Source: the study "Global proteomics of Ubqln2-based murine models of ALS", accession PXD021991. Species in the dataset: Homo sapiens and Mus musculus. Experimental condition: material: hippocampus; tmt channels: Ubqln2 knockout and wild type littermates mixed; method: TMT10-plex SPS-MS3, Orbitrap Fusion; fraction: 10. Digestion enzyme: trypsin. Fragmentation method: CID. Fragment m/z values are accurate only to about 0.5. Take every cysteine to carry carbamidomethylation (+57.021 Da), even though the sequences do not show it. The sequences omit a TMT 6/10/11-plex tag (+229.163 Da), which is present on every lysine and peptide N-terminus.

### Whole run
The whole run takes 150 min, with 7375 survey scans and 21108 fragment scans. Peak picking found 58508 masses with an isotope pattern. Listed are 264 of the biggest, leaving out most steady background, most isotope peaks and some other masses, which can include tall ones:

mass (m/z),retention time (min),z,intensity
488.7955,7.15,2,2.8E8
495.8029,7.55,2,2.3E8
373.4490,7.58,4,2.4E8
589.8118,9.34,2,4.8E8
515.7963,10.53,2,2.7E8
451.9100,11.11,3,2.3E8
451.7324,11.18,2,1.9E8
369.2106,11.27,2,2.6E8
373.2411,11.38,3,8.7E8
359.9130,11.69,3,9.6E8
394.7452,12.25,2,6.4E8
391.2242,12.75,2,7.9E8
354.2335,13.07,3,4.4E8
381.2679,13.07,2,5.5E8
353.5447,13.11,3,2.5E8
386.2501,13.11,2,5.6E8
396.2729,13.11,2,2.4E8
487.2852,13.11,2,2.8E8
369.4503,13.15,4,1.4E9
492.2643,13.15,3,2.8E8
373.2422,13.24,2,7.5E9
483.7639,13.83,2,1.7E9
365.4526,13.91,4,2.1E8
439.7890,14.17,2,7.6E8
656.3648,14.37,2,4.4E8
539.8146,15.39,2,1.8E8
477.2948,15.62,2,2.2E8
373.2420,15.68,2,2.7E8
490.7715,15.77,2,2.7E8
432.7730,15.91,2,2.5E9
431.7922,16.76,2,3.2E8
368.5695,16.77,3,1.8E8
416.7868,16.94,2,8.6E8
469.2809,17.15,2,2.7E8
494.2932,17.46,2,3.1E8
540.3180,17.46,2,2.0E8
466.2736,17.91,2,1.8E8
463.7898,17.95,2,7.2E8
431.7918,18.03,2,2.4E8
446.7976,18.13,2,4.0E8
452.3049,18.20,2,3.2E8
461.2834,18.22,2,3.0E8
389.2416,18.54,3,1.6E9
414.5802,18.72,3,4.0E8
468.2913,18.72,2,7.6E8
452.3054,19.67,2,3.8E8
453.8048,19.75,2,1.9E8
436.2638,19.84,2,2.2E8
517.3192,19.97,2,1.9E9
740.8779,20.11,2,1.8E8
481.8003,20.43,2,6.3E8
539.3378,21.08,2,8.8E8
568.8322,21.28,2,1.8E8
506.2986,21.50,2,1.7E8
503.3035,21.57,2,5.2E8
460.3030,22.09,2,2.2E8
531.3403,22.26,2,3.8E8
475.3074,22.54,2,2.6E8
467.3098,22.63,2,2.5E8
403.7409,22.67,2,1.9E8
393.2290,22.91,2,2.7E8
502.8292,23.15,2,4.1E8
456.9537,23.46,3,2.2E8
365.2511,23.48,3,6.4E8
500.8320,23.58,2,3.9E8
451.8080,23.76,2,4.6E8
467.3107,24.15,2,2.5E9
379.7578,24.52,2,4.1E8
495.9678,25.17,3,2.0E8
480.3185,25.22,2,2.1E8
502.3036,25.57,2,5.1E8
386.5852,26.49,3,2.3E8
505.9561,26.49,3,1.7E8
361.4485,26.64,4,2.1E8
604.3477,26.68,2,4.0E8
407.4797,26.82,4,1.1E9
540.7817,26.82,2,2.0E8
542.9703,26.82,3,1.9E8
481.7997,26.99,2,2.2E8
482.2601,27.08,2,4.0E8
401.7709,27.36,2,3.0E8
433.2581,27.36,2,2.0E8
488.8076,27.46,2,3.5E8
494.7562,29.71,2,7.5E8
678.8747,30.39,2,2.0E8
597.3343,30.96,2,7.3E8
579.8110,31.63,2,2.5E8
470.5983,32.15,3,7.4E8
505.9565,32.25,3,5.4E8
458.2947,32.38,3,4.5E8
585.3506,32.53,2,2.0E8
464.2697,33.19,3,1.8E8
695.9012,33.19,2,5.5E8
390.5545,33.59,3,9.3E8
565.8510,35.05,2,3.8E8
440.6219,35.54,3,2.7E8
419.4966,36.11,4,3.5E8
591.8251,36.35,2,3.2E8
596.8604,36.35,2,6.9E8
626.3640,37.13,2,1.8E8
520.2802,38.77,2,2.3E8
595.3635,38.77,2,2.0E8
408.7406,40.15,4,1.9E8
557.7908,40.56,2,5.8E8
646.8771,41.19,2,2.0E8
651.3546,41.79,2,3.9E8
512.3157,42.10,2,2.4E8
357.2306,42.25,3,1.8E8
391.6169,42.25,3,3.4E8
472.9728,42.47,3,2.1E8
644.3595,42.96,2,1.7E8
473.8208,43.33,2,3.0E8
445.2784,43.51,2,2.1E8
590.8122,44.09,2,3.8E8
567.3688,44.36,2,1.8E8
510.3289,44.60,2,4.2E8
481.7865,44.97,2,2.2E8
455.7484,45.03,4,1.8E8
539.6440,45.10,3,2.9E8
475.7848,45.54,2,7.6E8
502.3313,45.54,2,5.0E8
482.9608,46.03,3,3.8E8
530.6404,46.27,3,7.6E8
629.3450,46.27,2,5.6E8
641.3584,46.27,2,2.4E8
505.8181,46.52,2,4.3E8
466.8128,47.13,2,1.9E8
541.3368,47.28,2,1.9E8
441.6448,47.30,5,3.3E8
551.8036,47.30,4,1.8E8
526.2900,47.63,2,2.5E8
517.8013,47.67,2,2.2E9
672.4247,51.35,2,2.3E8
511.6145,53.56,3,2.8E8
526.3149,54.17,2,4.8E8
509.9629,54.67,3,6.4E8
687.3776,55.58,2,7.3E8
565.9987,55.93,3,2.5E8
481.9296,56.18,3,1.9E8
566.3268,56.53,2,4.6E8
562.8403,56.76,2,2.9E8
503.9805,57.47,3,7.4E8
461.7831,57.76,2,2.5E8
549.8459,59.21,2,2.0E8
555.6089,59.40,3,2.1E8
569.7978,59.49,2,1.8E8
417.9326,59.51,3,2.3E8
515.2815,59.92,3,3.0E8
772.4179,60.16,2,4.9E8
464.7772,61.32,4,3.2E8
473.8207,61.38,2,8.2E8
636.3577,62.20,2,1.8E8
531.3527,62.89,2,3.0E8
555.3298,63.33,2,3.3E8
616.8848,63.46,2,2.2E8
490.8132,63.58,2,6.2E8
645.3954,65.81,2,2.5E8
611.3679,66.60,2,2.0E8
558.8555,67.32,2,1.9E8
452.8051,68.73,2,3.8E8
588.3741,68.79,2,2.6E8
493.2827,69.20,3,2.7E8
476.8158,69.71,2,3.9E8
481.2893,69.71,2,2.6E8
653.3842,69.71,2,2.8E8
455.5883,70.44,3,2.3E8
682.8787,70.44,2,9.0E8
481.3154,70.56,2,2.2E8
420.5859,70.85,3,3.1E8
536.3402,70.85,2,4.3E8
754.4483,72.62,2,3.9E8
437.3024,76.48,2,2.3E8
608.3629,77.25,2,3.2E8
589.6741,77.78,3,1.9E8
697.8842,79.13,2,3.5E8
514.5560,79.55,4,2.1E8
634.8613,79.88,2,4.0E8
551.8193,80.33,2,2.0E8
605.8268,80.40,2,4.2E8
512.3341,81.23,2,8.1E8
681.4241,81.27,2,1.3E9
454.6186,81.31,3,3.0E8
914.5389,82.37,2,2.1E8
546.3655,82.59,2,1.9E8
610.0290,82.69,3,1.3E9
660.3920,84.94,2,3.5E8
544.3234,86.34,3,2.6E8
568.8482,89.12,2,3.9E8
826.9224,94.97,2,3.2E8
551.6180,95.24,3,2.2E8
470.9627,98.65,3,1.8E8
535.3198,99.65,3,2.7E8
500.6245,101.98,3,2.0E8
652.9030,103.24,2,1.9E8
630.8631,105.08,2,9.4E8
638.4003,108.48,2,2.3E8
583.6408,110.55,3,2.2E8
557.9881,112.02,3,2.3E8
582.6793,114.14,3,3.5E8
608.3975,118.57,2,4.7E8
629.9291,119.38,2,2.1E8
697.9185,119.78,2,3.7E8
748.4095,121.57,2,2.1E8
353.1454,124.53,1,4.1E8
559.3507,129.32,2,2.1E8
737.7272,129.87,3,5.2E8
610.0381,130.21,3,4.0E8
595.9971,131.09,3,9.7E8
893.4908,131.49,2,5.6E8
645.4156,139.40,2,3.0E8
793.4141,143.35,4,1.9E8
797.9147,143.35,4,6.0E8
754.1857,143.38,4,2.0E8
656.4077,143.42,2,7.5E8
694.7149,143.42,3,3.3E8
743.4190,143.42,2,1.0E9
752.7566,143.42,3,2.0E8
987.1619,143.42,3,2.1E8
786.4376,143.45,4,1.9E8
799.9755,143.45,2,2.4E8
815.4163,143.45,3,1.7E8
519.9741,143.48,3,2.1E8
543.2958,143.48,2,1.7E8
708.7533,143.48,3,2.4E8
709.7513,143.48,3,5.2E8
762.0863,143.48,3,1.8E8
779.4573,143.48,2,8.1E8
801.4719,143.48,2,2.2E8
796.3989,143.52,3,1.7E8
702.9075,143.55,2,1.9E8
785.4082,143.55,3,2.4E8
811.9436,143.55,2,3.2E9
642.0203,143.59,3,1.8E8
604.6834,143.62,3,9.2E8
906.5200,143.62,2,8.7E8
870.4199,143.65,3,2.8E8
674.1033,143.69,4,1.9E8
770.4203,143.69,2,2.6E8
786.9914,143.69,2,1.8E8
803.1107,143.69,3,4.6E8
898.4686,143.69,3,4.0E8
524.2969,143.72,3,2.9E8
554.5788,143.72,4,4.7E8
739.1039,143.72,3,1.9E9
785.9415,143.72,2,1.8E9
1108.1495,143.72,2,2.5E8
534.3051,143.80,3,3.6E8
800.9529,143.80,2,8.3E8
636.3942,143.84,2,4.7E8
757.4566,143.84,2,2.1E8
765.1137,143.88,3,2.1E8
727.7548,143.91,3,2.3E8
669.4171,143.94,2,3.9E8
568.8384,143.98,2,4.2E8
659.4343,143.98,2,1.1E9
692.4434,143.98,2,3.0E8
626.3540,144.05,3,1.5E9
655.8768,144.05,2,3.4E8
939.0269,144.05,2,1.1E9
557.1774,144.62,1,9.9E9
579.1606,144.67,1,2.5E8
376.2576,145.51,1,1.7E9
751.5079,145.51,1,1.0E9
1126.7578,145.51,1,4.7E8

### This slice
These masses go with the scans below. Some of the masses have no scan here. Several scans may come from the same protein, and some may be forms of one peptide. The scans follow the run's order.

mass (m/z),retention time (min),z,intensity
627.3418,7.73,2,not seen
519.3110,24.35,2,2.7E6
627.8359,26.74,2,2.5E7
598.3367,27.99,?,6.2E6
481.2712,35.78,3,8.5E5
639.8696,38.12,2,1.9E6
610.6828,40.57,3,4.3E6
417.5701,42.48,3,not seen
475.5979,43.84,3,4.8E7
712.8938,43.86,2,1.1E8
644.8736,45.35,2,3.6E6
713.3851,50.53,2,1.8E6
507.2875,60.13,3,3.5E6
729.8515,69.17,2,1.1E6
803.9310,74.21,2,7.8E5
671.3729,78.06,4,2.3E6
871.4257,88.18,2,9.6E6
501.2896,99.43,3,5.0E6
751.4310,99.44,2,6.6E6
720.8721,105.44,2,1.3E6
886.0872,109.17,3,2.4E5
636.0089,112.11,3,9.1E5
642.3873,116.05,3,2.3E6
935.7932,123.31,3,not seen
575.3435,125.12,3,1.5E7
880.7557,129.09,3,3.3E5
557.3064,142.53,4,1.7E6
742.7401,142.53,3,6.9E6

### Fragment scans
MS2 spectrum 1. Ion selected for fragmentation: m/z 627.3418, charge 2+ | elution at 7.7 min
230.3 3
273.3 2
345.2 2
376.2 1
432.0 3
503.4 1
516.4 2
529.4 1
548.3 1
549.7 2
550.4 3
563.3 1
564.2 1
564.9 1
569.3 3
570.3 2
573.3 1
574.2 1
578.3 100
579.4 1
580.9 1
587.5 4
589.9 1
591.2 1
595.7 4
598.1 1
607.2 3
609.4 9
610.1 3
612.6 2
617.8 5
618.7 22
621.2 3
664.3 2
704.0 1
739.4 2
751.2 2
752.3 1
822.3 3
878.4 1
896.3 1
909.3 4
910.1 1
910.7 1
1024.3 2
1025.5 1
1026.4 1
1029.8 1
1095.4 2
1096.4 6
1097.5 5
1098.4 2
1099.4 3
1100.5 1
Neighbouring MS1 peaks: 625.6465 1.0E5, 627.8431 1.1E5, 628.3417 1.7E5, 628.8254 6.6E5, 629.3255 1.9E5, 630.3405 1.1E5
Peak labels: 432.0 = b2, 751.2 = y5, 752.3 = y5 isotope, 822.3 = y6, 909.3 = y7, 910.1 = y7 isotope
Proposed peptide: DSASNSSK (highly likely)
Protein: Serine/threonine-protein kinase ULK2 (Ulk2, Q9QY01)

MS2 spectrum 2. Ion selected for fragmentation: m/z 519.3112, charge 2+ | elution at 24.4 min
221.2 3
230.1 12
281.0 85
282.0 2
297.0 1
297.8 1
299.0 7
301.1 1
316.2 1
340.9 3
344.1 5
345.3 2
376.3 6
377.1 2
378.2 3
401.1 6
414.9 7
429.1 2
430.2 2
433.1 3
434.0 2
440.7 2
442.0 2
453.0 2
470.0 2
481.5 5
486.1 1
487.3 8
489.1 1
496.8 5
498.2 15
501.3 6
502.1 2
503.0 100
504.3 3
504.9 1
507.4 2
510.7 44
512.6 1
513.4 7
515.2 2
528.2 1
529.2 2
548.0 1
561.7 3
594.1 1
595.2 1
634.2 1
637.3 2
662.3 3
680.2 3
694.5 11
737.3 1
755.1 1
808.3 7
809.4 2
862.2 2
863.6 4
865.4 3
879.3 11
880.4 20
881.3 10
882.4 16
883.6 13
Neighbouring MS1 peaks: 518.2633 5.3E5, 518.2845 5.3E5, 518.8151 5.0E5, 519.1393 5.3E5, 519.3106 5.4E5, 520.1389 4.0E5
Peak labels: -
Proposed peptide: not identified

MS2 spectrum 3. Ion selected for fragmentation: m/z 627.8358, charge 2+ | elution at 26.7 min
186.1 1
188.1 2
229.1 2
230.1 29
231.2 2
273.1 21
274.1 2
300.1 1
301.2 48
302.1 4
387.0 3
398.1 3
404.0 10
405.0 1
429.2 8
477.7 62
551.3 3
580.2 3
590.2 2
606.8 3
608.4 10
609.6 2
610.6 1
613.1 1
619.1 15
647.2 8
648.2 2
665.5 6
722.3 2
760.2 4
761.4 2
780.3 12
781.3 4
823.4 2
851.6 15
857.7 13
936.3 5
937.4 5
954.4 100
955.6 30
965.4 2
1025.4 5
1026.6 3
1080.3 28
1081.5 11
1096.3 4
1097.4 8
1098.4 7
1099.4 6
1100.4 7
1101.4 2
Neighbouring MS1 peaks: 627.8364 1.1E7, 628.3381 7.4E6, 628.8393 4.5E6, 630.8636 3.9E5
Peak labels: 273.1 = a1, 301.2 = b1, 387.0 = y3-NH3, 398.1 = b2, 404.0 = y3, 405.0 = y3 isotope, 429.2 = y8^2, 477.7 = y9^2, 590.2 = y5, 608.4 = b4, 619.1 = precursor-H2O^2, 665.5 = b5, 722.3 = b6, 760.2 = y7, 851.6 = b7, 936.3 = y9-H2O, 954.4 = y9, 955.6 = y9 isotope, 965.4 = b8, 1080.3 = b9, 1081.5 = b9 isotope
Proposed peptide: APPLGGENDR (almost certain)
Protein: Nitric oxide synthase 1 (Nos1, Q9Z0J4)

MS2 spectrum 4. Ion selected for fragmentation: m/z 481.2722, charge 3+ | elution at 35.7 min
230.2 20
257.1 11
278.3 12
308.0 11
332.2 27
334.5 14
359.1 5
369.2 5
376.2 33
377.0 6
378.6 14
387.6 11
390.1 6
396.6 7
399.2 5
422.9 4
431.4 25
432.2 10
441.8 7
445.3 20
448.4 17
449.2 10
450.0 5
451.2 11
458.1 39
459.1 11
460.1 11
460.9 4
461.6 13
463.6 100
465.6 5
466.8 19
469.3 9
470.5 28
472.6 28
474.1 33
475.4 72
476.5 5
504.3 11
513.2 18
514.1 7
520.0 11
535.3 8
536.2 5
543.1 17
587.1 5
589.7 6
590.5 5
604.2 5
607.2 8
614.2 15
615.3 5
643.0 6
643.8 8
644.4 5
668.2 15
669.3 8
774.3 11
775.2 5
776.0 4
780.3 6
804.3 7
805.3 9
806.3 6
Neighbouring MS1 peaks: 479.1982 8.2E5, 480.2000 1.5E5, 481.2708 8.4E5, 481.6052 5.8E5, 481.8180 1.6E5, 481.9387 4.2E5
Peak labels: 257.1 = y2^2, 334.5 = b4^2, 359.1 = y1-NH3, 376.2 = y1, 377.0 = y1 isotope, 387.6 = y4^2, 458.1 = b2, 459.1 = b2 isotope, 475.4 = precursor-H2O^3, 513.2 = y2, 514.1 = y2 isotope, 614.2 = y3, 615.3 = y3 isotope, 668.2 = b4, 669.3 = b4 isotope, 774.3 = y4, 775.2 = y4 isotope
Proposed peptide: NNPLCTHK (highly likely)
Protein: tRNA wybutosine-synthesizing protein 3 homolog (Tyw3, Q8BSA9)

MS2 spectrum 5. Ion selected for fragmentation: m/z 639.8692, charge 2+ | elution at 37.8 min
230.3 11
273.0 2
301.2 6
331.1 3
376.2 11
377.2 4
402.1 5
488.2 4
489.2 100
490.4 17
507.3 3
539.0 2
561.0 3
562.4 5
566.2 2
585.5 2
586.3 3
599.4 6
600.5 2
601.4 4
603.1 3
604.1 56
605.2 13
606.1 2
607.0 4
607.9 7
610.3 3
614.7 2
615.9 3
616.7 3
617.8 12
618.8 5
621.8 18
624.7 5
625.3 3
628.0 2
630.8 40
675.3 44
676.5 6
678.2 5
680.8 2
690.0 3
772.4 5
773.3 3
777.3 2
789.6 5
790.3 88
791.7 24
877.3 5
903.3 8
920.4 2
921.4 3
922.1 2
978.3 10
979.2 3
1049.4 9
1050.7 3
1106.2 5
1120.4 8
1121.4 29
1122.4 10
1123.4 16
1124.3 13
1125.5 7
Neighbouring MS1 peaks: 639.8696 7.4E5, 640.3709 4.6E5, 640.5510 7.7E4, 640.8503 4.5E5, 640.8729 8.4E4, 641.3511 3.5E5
Peak labels: 301.2 = b1, 376.2 = y1, 377.2 = y1 isotope, 402.1 = b2, 489.2 = y2 or b3, 604.1 = b4, 605.2 = b4 isotope, 630.8 = precursor-H2O^2, 675.3 = y4, 790.3 = y5, 903.3 = b7, 978.3 = y7, 979.2 = y7 isotope
Proposed peptide: ATSDADLK (almost certain)
Protein: E3 ubiquitin-protein ligase MYCBP2 (Mycbp2, Q7TPH6)

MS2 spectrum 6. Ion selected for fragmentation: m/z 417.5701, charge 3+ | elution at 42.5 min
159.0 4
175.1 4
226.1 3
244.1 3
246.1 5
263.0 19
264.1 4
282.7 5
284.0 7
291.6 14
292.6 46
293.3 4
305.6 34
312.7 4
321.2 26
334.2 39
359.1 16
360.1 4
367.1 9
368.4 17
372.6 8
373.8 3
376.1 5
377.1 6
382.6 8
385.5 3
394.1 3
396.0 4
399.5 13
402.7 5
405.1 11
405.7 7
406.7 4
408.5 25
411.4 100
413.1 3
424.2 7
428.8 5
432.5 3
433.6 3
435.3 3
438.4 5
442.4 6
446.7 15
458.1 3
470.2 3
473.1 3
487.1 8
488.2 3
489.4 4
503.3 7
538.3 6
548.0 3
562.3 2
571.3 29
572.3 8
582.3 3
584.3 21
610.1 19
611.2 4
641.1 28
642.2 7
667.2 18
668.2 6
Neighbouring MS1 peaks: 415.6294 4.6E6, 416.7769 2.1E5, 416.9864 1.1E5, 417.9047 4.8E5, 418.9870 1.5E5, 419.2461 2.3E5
Peak labels: 159.0 = immonium W, 246.1 = y2, 292.6 = y5^2, 305.6 = b3^2, 321.2 = y6^2, 334.2 = b4^2, 359.1 = y3, 360.1 = y3 isotope, 367.1 = b1, 382.6 = b5^2, 411.4 = precursor-H2O^3, 424.2 = b2, 446.7 = b6^2, 487.1 = y4, 488.2 = y4 isotope, 582.3 = a3, 584.3 = y5, 610.1 = b3, 611.2 = b3 isotope, 641.1 = y6, 642.2 = y6 isotope, 667.2 = b4, 668.2 = b4 isotope
Proposed peptide: HGWGPQLAR (almost certain)
Protein: Polypeptide N-acetylgalactosaminyltransferase 17 (Galnt17, Q7TT15)

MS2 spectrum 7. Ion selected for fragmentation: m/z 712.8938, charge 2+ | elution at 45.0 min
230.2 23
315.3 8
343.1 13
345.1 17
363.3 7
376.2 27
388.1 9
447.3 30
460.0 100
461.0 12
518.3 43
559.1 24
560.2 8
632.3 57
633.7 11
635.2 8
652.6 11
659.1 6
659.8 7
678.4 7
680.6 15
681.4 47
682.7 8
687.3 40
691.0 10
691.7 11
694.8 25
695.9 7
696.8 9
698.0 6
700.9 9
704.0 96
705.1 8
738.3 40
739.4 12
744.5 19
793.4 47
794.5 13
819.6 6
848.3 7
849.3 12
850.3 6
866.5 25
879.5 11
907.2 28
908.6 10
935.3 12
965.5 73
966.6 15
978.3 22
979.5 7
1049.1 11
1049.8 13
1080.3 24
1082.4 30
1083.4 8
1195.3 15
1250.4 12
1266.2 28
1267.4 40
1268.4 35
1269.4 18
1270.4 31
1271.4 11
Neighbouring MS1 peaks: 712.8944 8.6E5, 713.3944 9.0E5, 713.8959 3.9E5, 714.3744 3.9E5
Peak labels: 345.1 = b1, 376.2 = y1, 447.3 = y2, 460.0 = b2, 461.0 = b2 isotope, 518.3 = y3, 559.1 = b3, 560.2 = b3 isotope, 681.4 = y4, 687.3 = b4, 704.0 = precursor-H2O^2, 738.3 = y5, 739.4 = y5 isotope, 744.5 = b5, 848.3 = y6-H2O, 849.3 = y6-NH3, 850.3 = y6-NH3 isotope, 866.5 = y6, 907.2 = b6, 965.5 = y7, 966.6 = y7 isotope, 978.3 = b7, 979.5 = b7 isotope, 1080.3 = y8
Proposed peptide: DDVQGYAAK (almost certain)
Protein: AP-2 complex subunit alpha-1 (Ap2a1, P17426) (or a close relative)

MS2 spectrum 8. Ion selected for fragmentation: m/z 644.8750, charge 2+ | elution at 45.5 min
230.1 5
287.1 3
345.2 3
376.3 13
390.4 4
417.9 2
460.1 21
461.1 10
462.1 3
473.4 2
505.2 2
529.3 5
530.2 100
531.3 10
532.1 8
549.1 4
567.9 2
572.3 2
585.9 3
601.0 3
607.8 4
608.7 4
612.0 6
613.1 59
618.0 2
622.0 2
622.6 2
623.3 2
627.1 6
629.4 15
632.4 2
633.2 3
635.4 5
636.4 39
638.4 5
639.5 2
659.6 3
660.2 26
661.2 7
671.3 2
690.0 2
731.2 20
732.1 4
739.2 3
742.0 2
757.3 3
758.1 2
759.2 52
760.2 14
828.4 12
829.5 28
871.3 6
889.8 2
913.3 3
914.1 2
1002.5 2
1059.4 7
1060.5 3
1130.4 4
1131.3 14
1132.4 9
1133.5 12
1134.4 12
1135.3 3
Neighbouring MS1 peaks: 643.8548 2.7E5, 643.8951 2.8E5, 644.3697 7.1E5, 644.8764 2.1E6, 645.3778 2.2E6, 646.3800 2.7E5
Peak labels: 287.1 = b1, 376.3 = y1, 530.2 = y3, 531.3 = y3 isotope, 629.4 = y4, 660.2 = b4, 661.2 = b4 isotope, 731.2 = a5, 757.3 = y5, 759.2 = b5, 760.2 = b5 isotope, 828.4 = a6, 871.3 = y6, 913.3 = b7, 1002.5 = y7
Proposed peptide: GMNQVPGK (almost certain)
Protein: WD repeat-containing protein 91 (Wdr91, Q7TMQ7)

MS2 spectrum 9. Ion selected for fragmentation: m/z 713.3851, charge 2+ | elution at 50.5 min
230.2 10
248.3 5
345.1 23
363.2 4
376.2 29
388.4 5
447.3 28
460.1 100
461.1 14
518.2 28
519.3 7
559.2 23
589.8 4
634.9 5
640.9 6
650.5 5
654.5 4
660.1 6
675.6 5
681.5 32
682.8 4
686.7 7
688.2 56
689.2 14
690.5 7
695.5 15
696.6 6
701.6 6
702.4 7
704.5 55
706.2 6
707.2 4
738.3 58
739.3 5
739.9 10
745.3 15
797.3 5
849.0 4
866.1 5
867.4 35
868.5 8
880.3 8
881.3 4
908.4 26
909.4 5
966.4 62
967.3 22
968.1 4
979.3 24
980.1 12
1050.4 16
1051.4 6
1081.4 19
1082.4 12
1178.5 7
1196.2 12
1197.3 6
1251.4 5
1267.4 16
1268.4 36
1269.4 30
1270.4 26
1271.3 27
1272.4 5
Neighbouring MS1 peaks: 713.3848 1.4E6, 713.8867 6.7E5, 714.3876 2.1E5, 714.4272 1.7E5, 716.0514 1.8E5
Compared with scan 7, this peptide measures about 0.98 Da heavier. The peaks in common include that scan's b1, b2, b3, y1, y2, y3, y4 and y5.
Peak labels: 345.1 = b1, 376.2 = y1, 447.3 = y2, 460.1 = b2, 461.1 = b2 isotope, 518.2 = y3, 519.3 = y3 isotope, 559.2 = b3, 681.5 = y4, 688.2 = b4, 689.2 = b4 isotope, 704.5 = precursor-H2O^2, 738.3 = y5, 739.3 = y5 isotope, 745.3 = b5, 867.4 = y6, 868.5 = y6 isotope, 880.3 = a6, 908.4 = b6, 909.4 = b6 isotope, 966.4 = y7, 967.3 = y7 isotope, 979.3 = b7, 980.1 = b7 isotope, 1050.4 = b8, 1051.4 = b8 isotope, 1081.4 = y8, 1082.4 = y8 isotope
Proposed peptide: DDVQ[Deamidated]GYAAK (almost certain)
Protein: AP-2 complex subunit alpha-1 (Ap2a1, P17426) (or a close relative)

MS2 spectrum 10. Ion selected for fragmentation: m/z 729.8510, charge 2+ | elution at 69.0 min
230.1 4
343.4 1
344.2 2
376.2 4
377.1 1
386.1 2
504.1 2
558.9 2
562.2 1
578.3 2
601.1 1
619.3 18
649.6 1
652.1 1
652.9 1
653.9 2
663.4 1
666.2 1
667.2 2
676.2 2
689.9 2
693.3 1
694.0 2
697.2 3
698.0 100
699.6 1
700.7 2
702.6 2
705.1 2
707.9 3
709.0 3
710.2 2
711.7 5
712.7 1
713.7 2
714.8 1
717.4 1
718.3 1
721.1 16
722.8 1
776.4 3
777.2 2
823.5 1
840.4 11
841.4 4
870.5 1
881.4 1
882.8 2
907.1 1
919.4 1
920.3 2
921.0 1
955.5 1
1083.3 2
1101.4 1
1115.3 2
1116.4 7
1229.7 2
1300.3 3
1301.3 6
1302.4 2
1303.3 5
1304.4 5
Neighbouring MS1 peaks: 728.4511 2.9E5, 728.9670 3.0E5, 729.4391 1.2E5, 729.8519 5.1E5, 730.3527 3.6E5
Peak labels: 344.2 = b1, 376.2 = y1, 377.1 = y1 isotope, 619.3 = b3, 721.1 = precursor-H2O^2, 840.4 = y4, 841.4 = y4 isotope, 1083.3 = b6, 1115.3 = y6
Proposed peptide: NCDM[Oxidation]MWK (more likely than not); NCDMM[Oxidation]WK (less likely)
Protein: Dihydropteridine reductase (Qdpr, Q8BVI4)

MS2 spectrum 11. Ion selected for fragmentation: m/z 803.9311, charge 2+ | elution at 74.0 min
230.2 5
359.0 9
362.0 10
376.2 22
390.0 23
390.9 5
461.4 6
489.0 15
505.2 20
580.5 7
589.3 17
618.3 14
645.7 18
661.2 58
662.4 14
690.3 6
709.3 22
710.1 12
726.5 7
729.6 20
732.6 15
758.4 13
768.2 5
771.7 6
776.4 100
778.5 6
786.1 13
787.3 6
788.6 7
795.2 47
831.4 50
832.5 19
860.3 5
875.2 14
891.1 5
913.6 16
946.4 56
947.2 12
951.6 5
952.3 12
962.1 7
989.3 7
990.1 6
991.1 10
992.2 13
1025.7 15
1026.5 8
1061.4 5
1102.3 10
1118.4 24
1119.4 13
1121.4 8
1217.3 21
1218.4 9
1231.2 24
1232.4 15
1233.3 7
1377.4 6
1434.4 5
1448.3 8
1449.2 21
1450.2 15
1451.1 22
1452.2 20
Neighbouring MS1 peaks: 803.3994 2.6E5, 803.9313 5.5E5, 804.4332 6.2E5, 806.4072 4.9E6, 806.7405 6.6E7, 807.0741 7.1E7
Peak labels: 362.0 = a1, 376.2 = y1, 390.0 = b1, 390.9 = b1 isotope, 461.4 = a2, 489.0 = b2, 505.2 = y2, 618.3 = y3, 661.2 = b4, 662.4 = b4 isotope, 732.6 = y4, 776.4 = b5, 795.2 = precursor-H2O^2, 831.4 = y5, 832.5 = y5 isotope, 875.2 = b6, 946.4 = y6, 947.2 = y6 isotope, 989.3 = b7, 1061.4 = y7, 1102.3 = b8, 1118.4 = y8, 1119.4 = y8 isotope, 1217.3 = y9, 1218.4 = y9 isotope
Proposed peptide: CVGDDVNIEK (almost certain)
Protein: Nitric oxide synthase 1 (Nos1, Q9Z0J4)

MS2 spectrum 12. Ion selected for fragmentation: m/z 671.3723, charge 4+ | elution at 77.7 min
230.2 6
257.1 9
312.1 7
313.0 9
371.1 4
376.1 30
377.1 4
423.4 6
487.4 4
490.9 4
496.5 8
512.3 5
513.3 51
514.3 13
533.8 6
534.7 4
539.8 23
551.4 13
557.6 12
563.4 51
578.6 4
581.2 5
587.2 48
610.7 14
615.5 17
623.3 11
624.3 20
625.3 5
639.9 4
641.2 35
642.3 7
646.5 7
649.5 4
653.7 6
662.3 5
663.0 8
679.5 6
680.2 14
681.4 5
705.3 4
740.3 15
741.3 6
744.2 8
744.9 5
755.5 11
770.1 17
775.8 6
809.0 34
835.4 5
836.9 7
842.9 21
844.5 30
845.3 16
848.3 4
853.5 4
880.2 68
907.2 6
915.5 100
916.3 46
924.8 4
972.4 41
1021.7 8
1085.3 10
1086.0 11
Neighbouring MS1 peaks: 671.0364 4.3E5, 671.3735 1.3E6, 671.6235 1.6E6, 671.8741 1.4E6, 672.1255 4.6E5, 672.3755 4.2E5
Peak labels: 257.1 = y2^2, 376.1 = y1, 377.1 = y1 isotope, 513.3 = y2, 514.3 = y2 isotope, 533.8 = y8^2, 551.4 = b5^2, 587.2 = b1, 615.5 = b6^2, 623.3 = y3-H2O, 624.3 = y3-NH3, 625.3 = y3-NH3 isotope, 641.2 = y3, 642.3 = y3 isotope, 663.0 = y10^2, 680.2 = b7^2, 740.3 = y4, 741.3 = y4 isotope, 744.2 = b8^2, 809.0 = b9^2, 844.5 = b10^2, 853.5 = y5, 880.2 = b11^2, 915.5 = b12^2, 972.4 = b13^2, 1021.7 = b14^2, 1086.0 = b15^2
Proposed peptide: KEEQQQEEEAAALVQHK (almost certain)
Protein: WD repeat-containing protein 91 (Wdr91, Q7TMQ7)

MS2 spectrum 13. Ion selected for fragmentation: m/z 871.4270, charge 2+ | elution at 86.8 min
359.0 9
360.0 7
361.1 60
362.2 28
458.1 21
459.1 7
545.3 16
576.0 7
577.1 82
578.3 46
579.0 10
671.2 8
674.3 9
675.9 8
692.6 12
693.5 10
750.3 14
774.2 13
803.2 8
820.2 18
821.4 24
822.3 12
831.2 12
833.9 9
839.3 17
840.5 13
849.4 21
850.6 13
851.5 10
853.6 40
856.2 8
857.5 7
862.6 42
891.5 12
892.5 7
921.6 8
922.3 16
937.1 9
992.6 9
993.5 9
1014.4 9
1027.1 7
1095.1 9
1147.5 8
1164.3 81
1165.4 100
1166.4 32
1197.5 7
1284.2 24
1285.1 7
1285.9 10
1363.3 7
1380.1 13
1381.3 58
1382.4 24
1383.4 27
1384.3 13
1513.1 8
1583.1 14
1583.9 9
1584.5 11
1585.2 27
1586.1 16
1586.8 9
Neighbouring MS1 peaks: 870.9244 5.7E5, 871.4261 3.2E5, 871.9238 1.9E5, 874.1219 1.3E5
Peak labels: -
Proposed peptide: unassigned

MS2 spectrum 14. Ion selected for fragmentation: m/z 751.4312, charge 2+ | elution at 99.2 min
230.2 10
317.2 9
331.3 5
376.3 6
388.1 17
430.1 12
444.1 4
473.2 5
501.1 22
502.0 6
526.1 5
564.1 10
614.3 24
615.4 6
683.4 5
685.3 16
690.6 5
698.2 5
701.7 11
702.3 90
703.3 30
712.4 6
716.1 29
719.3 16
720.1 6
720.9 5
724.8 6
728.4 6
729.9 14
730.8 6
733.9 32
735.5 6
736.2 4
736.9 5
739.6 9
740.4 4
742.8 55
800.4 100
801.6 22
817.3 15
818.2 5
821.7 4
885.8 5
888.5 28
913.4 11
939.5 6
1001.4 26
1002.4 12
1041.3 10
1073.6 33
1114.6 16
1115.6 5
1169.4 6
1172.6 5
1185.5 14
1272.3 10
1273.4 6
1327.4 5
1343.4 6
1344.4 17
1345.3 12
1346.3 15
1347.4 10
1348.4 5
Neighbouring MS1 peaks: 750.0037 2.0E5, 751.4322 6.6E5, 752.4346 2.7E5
Peak labels: 317.2 = b1, 388.1 = b2, 444.1 = y4-NH3, 473.2 = a3, 501.1 = y9^2 or b3, 614.3 = b4, 615.4 = b4 isotope, 685.3 = b5, 702.3 = y6, 703.3 = y6 isotope, 742.8 = precursor-H2O^2, 800.4 = b6, 801.6 = b6 isotope, 817.3 = y7, 818.2 = y7 isotope, 888.5 = y8, 913.4 = b7, 1001.4 = y9, 1002.4 = y9 isotope, 1114.6 = y10, 1115.6 = y10 isotope, 1185.5 = y11
Proposed peptide: SALLADIQQGTR (almost certain)
Protein: WAS/WASL-interacting protein family member 3 (Wipf3, P0C7L0)

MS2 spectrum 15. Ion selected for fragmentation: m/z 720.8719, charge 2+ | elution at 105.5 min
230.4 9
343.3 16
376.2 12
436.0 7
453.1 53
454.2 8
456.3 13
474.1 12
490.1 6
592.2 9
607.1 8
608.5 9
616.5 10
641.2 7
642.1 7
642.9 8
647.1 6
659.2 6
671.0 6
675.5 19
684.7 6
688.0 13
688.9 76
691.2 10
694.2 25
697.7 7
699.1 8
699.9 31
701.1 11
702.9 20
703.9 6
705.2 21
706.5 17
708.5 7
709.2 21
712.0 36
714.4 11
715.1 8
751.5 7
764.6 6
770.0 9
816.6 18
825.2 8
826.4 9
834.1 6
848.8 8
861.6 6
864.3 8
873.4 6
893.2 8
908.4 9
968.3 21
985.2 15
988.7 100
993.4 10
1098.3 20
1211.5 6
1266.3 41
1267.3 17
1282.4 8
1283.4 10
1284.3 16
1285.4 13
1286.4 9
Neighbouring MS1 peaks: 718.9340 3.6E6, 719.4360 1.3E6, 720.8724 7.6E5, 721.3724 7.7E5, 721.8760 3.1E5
Peak labels: 343.3 = b1, 436.0 = y3-NH3, 453.1 = y3, 454.2 = y3 isotope, 456.3 = b2, 607.1 = y5-H2O, 616.5 = b3, 675.5 = a4, 712.0 = precursor-H2O^2, 816.6 = b5, 825.2 = y7, 873.4 = b6, 968.3 = y8-NH3, 985.2 = y8, 988.7 = b7, 1098.3 = y9, 1266.3 = b9, 1267.3 = b9 isotope
Proposed peptide: LLCSIGDYDR (almost certain)
Protein: Superkiller complex protein 3 (Skic3, F8VPK0)

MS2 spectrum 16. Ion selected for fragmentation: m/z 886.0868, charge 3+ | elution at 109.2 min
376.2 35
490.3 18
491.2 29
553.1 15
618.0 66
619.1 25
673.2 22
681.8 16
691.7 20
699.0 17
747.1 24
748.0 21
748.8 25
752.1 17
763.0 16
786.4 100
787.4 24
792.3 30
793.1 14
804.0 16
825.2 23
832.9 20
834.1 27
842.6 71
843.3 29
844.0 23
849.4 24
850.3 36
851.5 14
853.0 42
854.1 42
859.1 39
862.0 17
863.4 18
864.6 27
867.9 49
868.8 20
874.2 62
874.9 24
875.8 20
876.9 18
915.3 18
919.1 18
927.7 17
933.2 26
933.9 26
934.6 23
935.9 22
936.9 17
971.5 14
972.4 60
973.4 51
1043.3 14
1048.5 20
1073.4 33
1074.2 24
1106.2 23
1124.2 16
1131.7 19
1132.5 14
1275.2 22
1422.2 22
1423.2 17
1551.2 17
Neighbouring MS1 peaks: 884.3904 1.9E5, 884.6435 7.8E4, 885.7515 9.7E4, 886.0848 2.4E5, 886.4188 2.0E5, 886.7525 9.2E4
Peak labels: 376.2 = y1, 491.2 = y2, 618.0 = y9^2, 673.2 = b4, 691.7 = y10^2, 748.8 = y11^2, 786.4 = b5, 787.4 = b5 isotope, 792.3 = y12^2, 842.6 = y13^2, 853.0 = b13-H2O^2, 862.0 = b13^2, 935.9 = y14^2, 972.4 = b6, 1043.3 = y16^2, 1073.4 = b7, 1074.2 = b7 isotope
Proposed peptide: DNLTLWTSDM[Oxidation]QGDGEEQN[Deamidated]K (about even); DNLTLWTSDM[Oxidation]Q[Deamidated]GDGEEQNK (less likely); DNLTLWTSDM[Oxidation]QGDGEEQ[Deamidated]NK (less likely)
Protein: 14-3-3 protein epsilon (Ywhae, P62259)

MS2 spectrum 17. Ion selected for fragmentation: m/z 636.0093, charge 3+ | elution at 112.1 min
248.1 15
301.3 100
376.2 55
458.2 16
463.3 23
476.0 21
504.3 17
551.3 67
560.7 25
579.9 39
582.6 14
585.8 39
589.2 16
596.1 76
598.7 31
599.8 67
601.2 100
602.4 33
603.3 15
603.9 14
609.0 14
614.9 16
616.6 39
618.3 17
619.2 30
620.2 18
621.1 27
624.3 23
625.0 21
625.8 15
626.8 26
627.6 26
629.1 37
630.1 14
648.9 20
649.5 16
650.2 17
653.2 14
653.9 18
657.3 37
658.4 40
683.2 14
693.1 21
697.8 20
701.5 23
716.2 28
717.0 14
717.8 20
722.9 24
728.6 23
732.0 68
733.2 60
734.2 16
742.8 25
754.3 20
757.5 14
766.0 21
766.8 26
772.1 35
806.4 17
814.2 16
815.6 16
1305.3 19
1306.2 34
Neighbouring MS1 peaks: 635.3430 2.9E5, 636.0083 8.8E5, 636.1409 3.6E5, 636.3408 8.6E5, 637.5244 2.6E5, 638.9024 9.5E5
Peak labels: 301.3 = y3^2, 376.2 = y1, 476.0 = y6^2, 504.3 = y2, 551.3 = b7-H2O^2, 560.7 = b7^2, 596.1 = b8^2, 601.2 = y3, 602.4 = y3 isotope, 629.1 = a3, 653.2 = b9^2, 657.3 = b3, 716.2 = y4, 754.3 = b4, 766.0 = b11^2
Proposed peptide: WLQPDSYADPQK (almost certain)
Protein: E3 ubiquitin-protein ligase MYCBP2 (Mycbp2, Q7TPH6)

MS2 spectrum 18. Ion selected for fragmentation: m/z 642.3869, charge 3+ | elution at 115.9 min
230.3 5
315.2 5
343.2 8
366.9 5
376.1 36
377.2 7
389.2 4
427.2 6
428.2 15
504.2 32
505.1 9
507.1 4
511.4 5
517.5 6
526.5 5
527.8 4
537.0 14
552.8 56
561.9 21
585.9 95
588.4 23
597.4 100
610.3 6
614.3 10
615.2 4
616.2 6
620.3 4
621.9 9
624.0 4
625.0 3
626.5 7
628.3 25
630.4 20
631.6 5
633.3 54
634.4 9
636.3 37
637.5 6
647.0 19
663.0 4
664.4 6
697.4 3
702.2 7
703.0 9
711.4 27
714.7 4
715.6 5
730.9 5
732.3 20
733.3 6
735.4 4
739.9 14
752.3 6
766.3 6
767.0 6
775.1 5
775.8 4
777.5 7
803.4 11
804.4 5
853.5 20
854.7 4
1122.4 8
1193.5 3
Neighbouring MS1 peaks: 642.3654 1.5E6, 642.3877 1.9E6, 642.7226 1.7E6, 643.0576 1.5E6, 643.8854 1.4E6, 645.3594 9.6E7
Peak labels: 376.1 = y1, 377.2 = y1 isotope, 428.2 = b2, 504.2 = y2, 505.1 = y2 isotope, 537.0 = y8^2, 552.8 = b9-H2O^2, 561.9 = b9^2, 588.4 = b10-H2O^2, 597.4 = b10^2, 616.2 = y3-NH3, 620.3 = b4-H2O, 633.3 = y3, 634.4 = y3 isotope, 636.3 = precursor-H2O^3, 647.0 = b11^2, 711.4 = b12^2, 732.3 = y4, 733.3 = y4 isotope, 735.4 = b5-NH3, 752.3 = b5, 766.3 = b13-H2O^2, 803.4 = y5, 804.4 = y5 isotope, 853.5 = b6, 1193.5 = b10
Proposed peptide: VVPINTPTAAVEQK (almost certain)
Protein: tRNA (34-2'-O)-methyltransferase regulator WDR6 (Wdr6, Q99ME2)

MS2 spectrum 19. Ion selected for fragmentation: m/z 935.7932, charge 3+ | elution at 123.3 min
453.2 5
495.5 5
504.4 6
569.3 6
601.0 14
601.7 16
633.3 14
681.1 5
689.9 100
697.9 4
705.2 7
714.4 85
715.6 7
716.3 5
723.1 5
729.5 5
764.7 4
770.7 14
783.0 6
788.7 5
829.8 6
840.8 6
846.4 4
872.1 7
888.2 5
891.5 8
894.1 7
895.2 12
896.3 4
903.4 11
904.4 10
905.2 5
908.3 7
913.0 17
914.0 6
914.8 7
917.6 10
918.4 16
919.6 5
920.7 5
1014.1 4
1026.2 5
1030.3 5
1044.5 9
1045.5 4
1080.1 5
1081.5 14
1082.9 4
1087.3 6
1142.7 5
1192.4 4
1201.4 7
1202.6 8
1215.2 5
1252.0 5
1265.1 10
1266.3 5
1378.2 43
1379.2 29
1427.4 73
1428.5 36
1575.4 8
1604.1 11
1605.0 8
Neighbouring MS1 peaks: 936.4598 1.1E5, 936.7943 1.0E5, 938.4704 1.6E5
Peak labels: 601.7 = y8^2, 633.3 = y3 or b9^2, 689.9 = b10^2, 714.4 = y10^2, 770.7 = y11^2, 894.1 = b6, 1030.3 = b16^2, 1080.1 = b7, 1201.4 = y8, 1265.1 = b9, 1266.3 = b9 isotope, 1378.2 = b10, 1379.2 = b10 isotope, 1427.4 = y10, 1428.5 = y10 isotope
Proposed peptide: ACSEGCWGQIPEPETQLEQK (highly likely)
Protein: Transmembrane protein 59-like (Tmem59l, Q7TNI2)

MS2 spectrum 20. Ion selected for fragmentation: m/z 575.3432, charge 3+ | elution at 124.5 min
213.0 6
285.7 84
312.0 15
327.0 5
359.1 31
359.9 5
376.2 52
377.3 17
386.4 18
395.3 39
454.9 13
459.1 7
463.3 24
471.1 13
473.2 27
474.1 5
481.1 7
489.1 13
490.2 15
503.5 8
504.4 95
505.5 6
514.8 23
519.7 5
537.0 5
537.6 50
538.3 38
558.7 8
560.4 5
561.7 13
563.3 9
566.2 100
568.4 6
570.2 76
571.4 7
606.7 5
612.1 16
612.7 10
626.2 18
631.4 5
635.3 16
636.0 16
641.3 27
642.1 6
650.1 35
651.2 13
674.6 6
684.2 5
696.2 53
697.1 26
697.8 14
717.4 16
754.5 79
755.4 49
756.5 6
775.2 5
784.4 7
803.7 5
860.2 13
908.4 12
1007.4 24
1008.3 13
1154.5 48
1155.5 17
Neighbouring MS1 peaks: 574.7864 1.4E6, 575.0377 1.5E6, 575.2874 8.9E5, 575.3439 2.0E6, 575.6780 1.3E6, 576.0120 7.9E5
Peak labels: 285.7 = y3^2, 359.1 = y4^2 or y1-NH3, 376.2 = y1, 377.3 = y1 isotope, 454.9 = b6^2, 471.1 = b2, 473.2 = y2, 474.1 = y2 isotope, 504.4 = b7^2, 514.8 = y7^2, 570.2 = y3, 571.4 = y3 isotope, 626.2 = b9^2, 684.2 = y10^2, 696.2 = b4, 697.1 = b4 isotope, 717.4 = y4, 775.2 = b5-H2O, 908.4 = b6, 1007.4 = b7, 1008.3 = b7 isotope, 1154.5 = b8, 1155.5 = b8 isotope
Proposed peptide: QIPQPDVFPPK (almost certain)
Protein: Calcium-transporting ATPase (Atp2b4, E9Q828)

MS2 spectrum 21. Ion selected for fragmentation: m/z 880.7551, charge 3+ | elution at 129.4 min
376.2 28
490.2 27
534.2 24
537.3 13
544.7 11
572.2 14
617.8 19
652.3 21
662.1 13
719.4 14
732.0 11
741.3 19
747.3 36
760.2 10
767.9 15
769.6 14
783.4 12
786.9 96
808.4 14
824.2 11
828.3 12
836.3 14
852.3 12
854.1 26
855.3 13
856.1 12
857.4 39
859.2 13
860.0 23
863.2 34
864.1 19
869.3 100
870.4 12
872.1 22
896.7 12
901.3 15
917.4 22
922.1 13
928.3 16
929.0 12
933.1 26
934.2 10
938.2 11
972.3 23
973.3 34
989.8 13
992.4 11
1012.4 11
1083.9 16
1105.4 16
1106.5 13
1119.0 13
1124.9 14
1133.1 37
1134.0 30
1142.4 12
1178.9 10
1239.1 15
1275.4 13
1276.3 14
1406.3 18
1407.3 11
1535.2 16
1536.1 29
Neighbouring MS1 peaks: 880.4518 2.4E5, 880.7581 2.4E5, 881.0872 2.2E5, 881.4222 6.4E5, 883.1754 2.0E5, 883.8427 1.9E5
Peak labels: 376.2 = y1, 490.2 = y2, 572.2 = b3, 617.8 = y9^2, 741.3 = y11^2, 747.3 = y4, 859.2 = y5-NH3, 928.3 = y14^2, 972.3 = b6, 1105.4 = y8, 1106.5 = y8 isotope, 1133.1 = b18^2, 1275.4 = b9
Proposed peptide: DNLTLWTSDMQ[Deamidated]GDGEEQNK (less likely); DNLTLWTSDMQGDGEEQ[Deamidated]NK (less likely); DNLTLWTSDMQGDGEEQN[Deamidated]K (less likely)
Protein: 14-3-3 protein epsilon (Ywhae, P62259), if the peptide is right

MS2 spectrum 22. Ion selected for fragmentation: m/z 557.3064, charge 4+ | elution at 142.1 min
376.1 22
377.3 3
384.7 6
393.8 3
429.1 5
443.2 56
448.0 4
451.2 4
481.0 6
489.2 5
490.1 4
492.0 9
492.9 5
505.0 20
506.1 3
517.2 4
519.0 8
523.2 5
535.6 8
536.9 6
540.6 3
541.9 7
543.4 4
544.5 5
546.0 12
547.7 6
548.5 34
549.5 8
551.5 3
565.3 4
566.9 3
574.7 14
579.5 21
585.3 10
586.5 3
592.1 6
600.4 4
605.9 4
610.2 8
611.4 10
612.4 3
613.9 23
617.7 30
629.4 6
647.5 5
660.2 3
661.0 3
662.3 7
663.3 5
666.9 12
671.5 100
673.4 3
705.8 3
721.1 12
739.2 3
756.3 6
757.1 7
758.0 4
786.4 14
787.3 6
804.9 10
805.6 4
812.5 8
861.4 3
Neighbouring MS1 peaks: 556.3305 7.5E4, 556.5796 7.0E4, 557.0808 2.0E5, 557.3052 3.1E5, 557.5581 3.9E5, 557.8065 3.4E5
Peak labels: 376.1 = y1, 443.2 = b6^2 or y5^2, 505.0 = y2, 506.1 = y2 isotope, 585.3 = b3, 613.9 = y8^2, 671.5 = y9^2, 721.1 = y10^2, 786.4 = b5, 787.3 = b5 isotope, 804.9 = b12^2, 812.5 = y12-H2O^2
Proposed peptide: ELLSNVDQDVHELEK (almost certain)
Protein: Rho guanine nucleotide exchange factor 2 (Arhgef2, Q60875)

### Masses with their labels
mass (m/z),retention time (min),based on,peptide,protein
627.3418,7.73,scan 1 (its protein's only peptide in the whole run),DSASNSSK,Ulk2 (rests on one peptide)
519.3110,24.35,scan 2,not assigned,-
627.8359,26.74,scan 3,APPLGGENDR,Nos1
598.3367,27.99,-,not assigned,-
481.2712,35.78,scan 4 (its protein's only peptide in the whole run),NNPLCTHK,Tyw3 (rests on one peptide)
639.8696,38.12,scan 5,ATSDADLK,Mycbp2
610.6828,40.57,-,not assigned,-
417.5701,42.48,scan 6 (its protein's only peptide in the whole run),HGWGPQLAR,Galnt17 (rests on one peptide)
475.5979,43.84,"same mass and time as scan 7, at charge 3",DDVQGYAAK,Ap2a1 (or a close relative)
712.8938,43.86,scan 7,DDVQGYAAK,Ap2a1 (or a close relative)
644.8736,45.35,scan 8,GMNQVPGK,Wdr91
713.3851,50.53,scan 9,DDVQ[Deamidated]GYAAK,Ap2a1 (or a close relative)
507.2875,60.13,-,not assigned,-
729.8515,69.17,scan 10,NCDM[Oxidation]MWK (site uncertain),Qdpr
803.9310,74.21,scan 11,CVGDDVNIEK,Nos1
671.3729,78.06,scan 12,KEEQQQEEEAAALVQHK,Wdr91
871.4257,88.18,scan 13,not assigned,-
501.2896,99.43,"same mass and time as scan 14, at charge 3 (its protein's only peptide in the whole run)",SALLADIQQGTR,Wipf3 (rests on one peptide)
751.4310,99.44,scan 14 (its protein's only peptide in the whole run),SALLADIQQGTR,Wipf3 (rests on one peptide)
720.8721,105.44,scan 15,LLCSIGDYDR,Skic3
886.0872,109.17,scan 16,DNLTLWTSDM[Oxidation]QGDGEEQN[Deamidated]K (site uncertain),Ywhae
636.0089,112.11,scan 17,WLQPDSYADPQK,Mycbp2
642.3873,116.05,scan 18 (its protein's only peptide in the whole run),VVPINTPTAAVEQK,Wdr6 (rests on one peptide)
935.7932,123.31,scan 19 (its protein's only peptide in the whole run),ACSEGCWGQIPEPETQLEQK,Tmem59l (rests on one peptide)
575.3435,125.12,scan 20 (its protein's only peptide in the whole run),QIPQPDVFPPK,Atp2b4 (rests on one peptide)
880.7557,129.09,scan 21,DNLTLWTSDMQ[Deamidated]GDGEEQNK (only a guess),"Ywhae, if the peptide is right"
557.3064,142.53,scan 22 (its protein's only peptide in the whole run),ELLSNVDQDVHELEK,Arhgef2 (rests on one peptide)
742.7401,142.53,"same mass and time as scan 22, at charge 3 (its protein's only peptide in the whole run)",ELLSNVDQDVHELEK,Arhgef2 (rests on one peptide)

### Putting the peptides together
- Scans 3 and 11: 2 peptides of Nitric oxide synthase 1 (Nos1, Q9Z0J4). These scans cover residues 246-255 and 943-952 of its 1429 residues.
- Scans 5 and 17: 2 peptides of E3 ubiquitin-protein ligase MYCBP2 (Mycbp2, Q7TPH6). These scans cover residues 2255-2266 and 4013-4020 of its 4749 residues.
- Scans 8 and 12: 2 peptides of WD repeat-containing protein 91 (Wdr91, Q7TMQ7). These scans cover residues 211-227 and 535-542 of its 748 residues.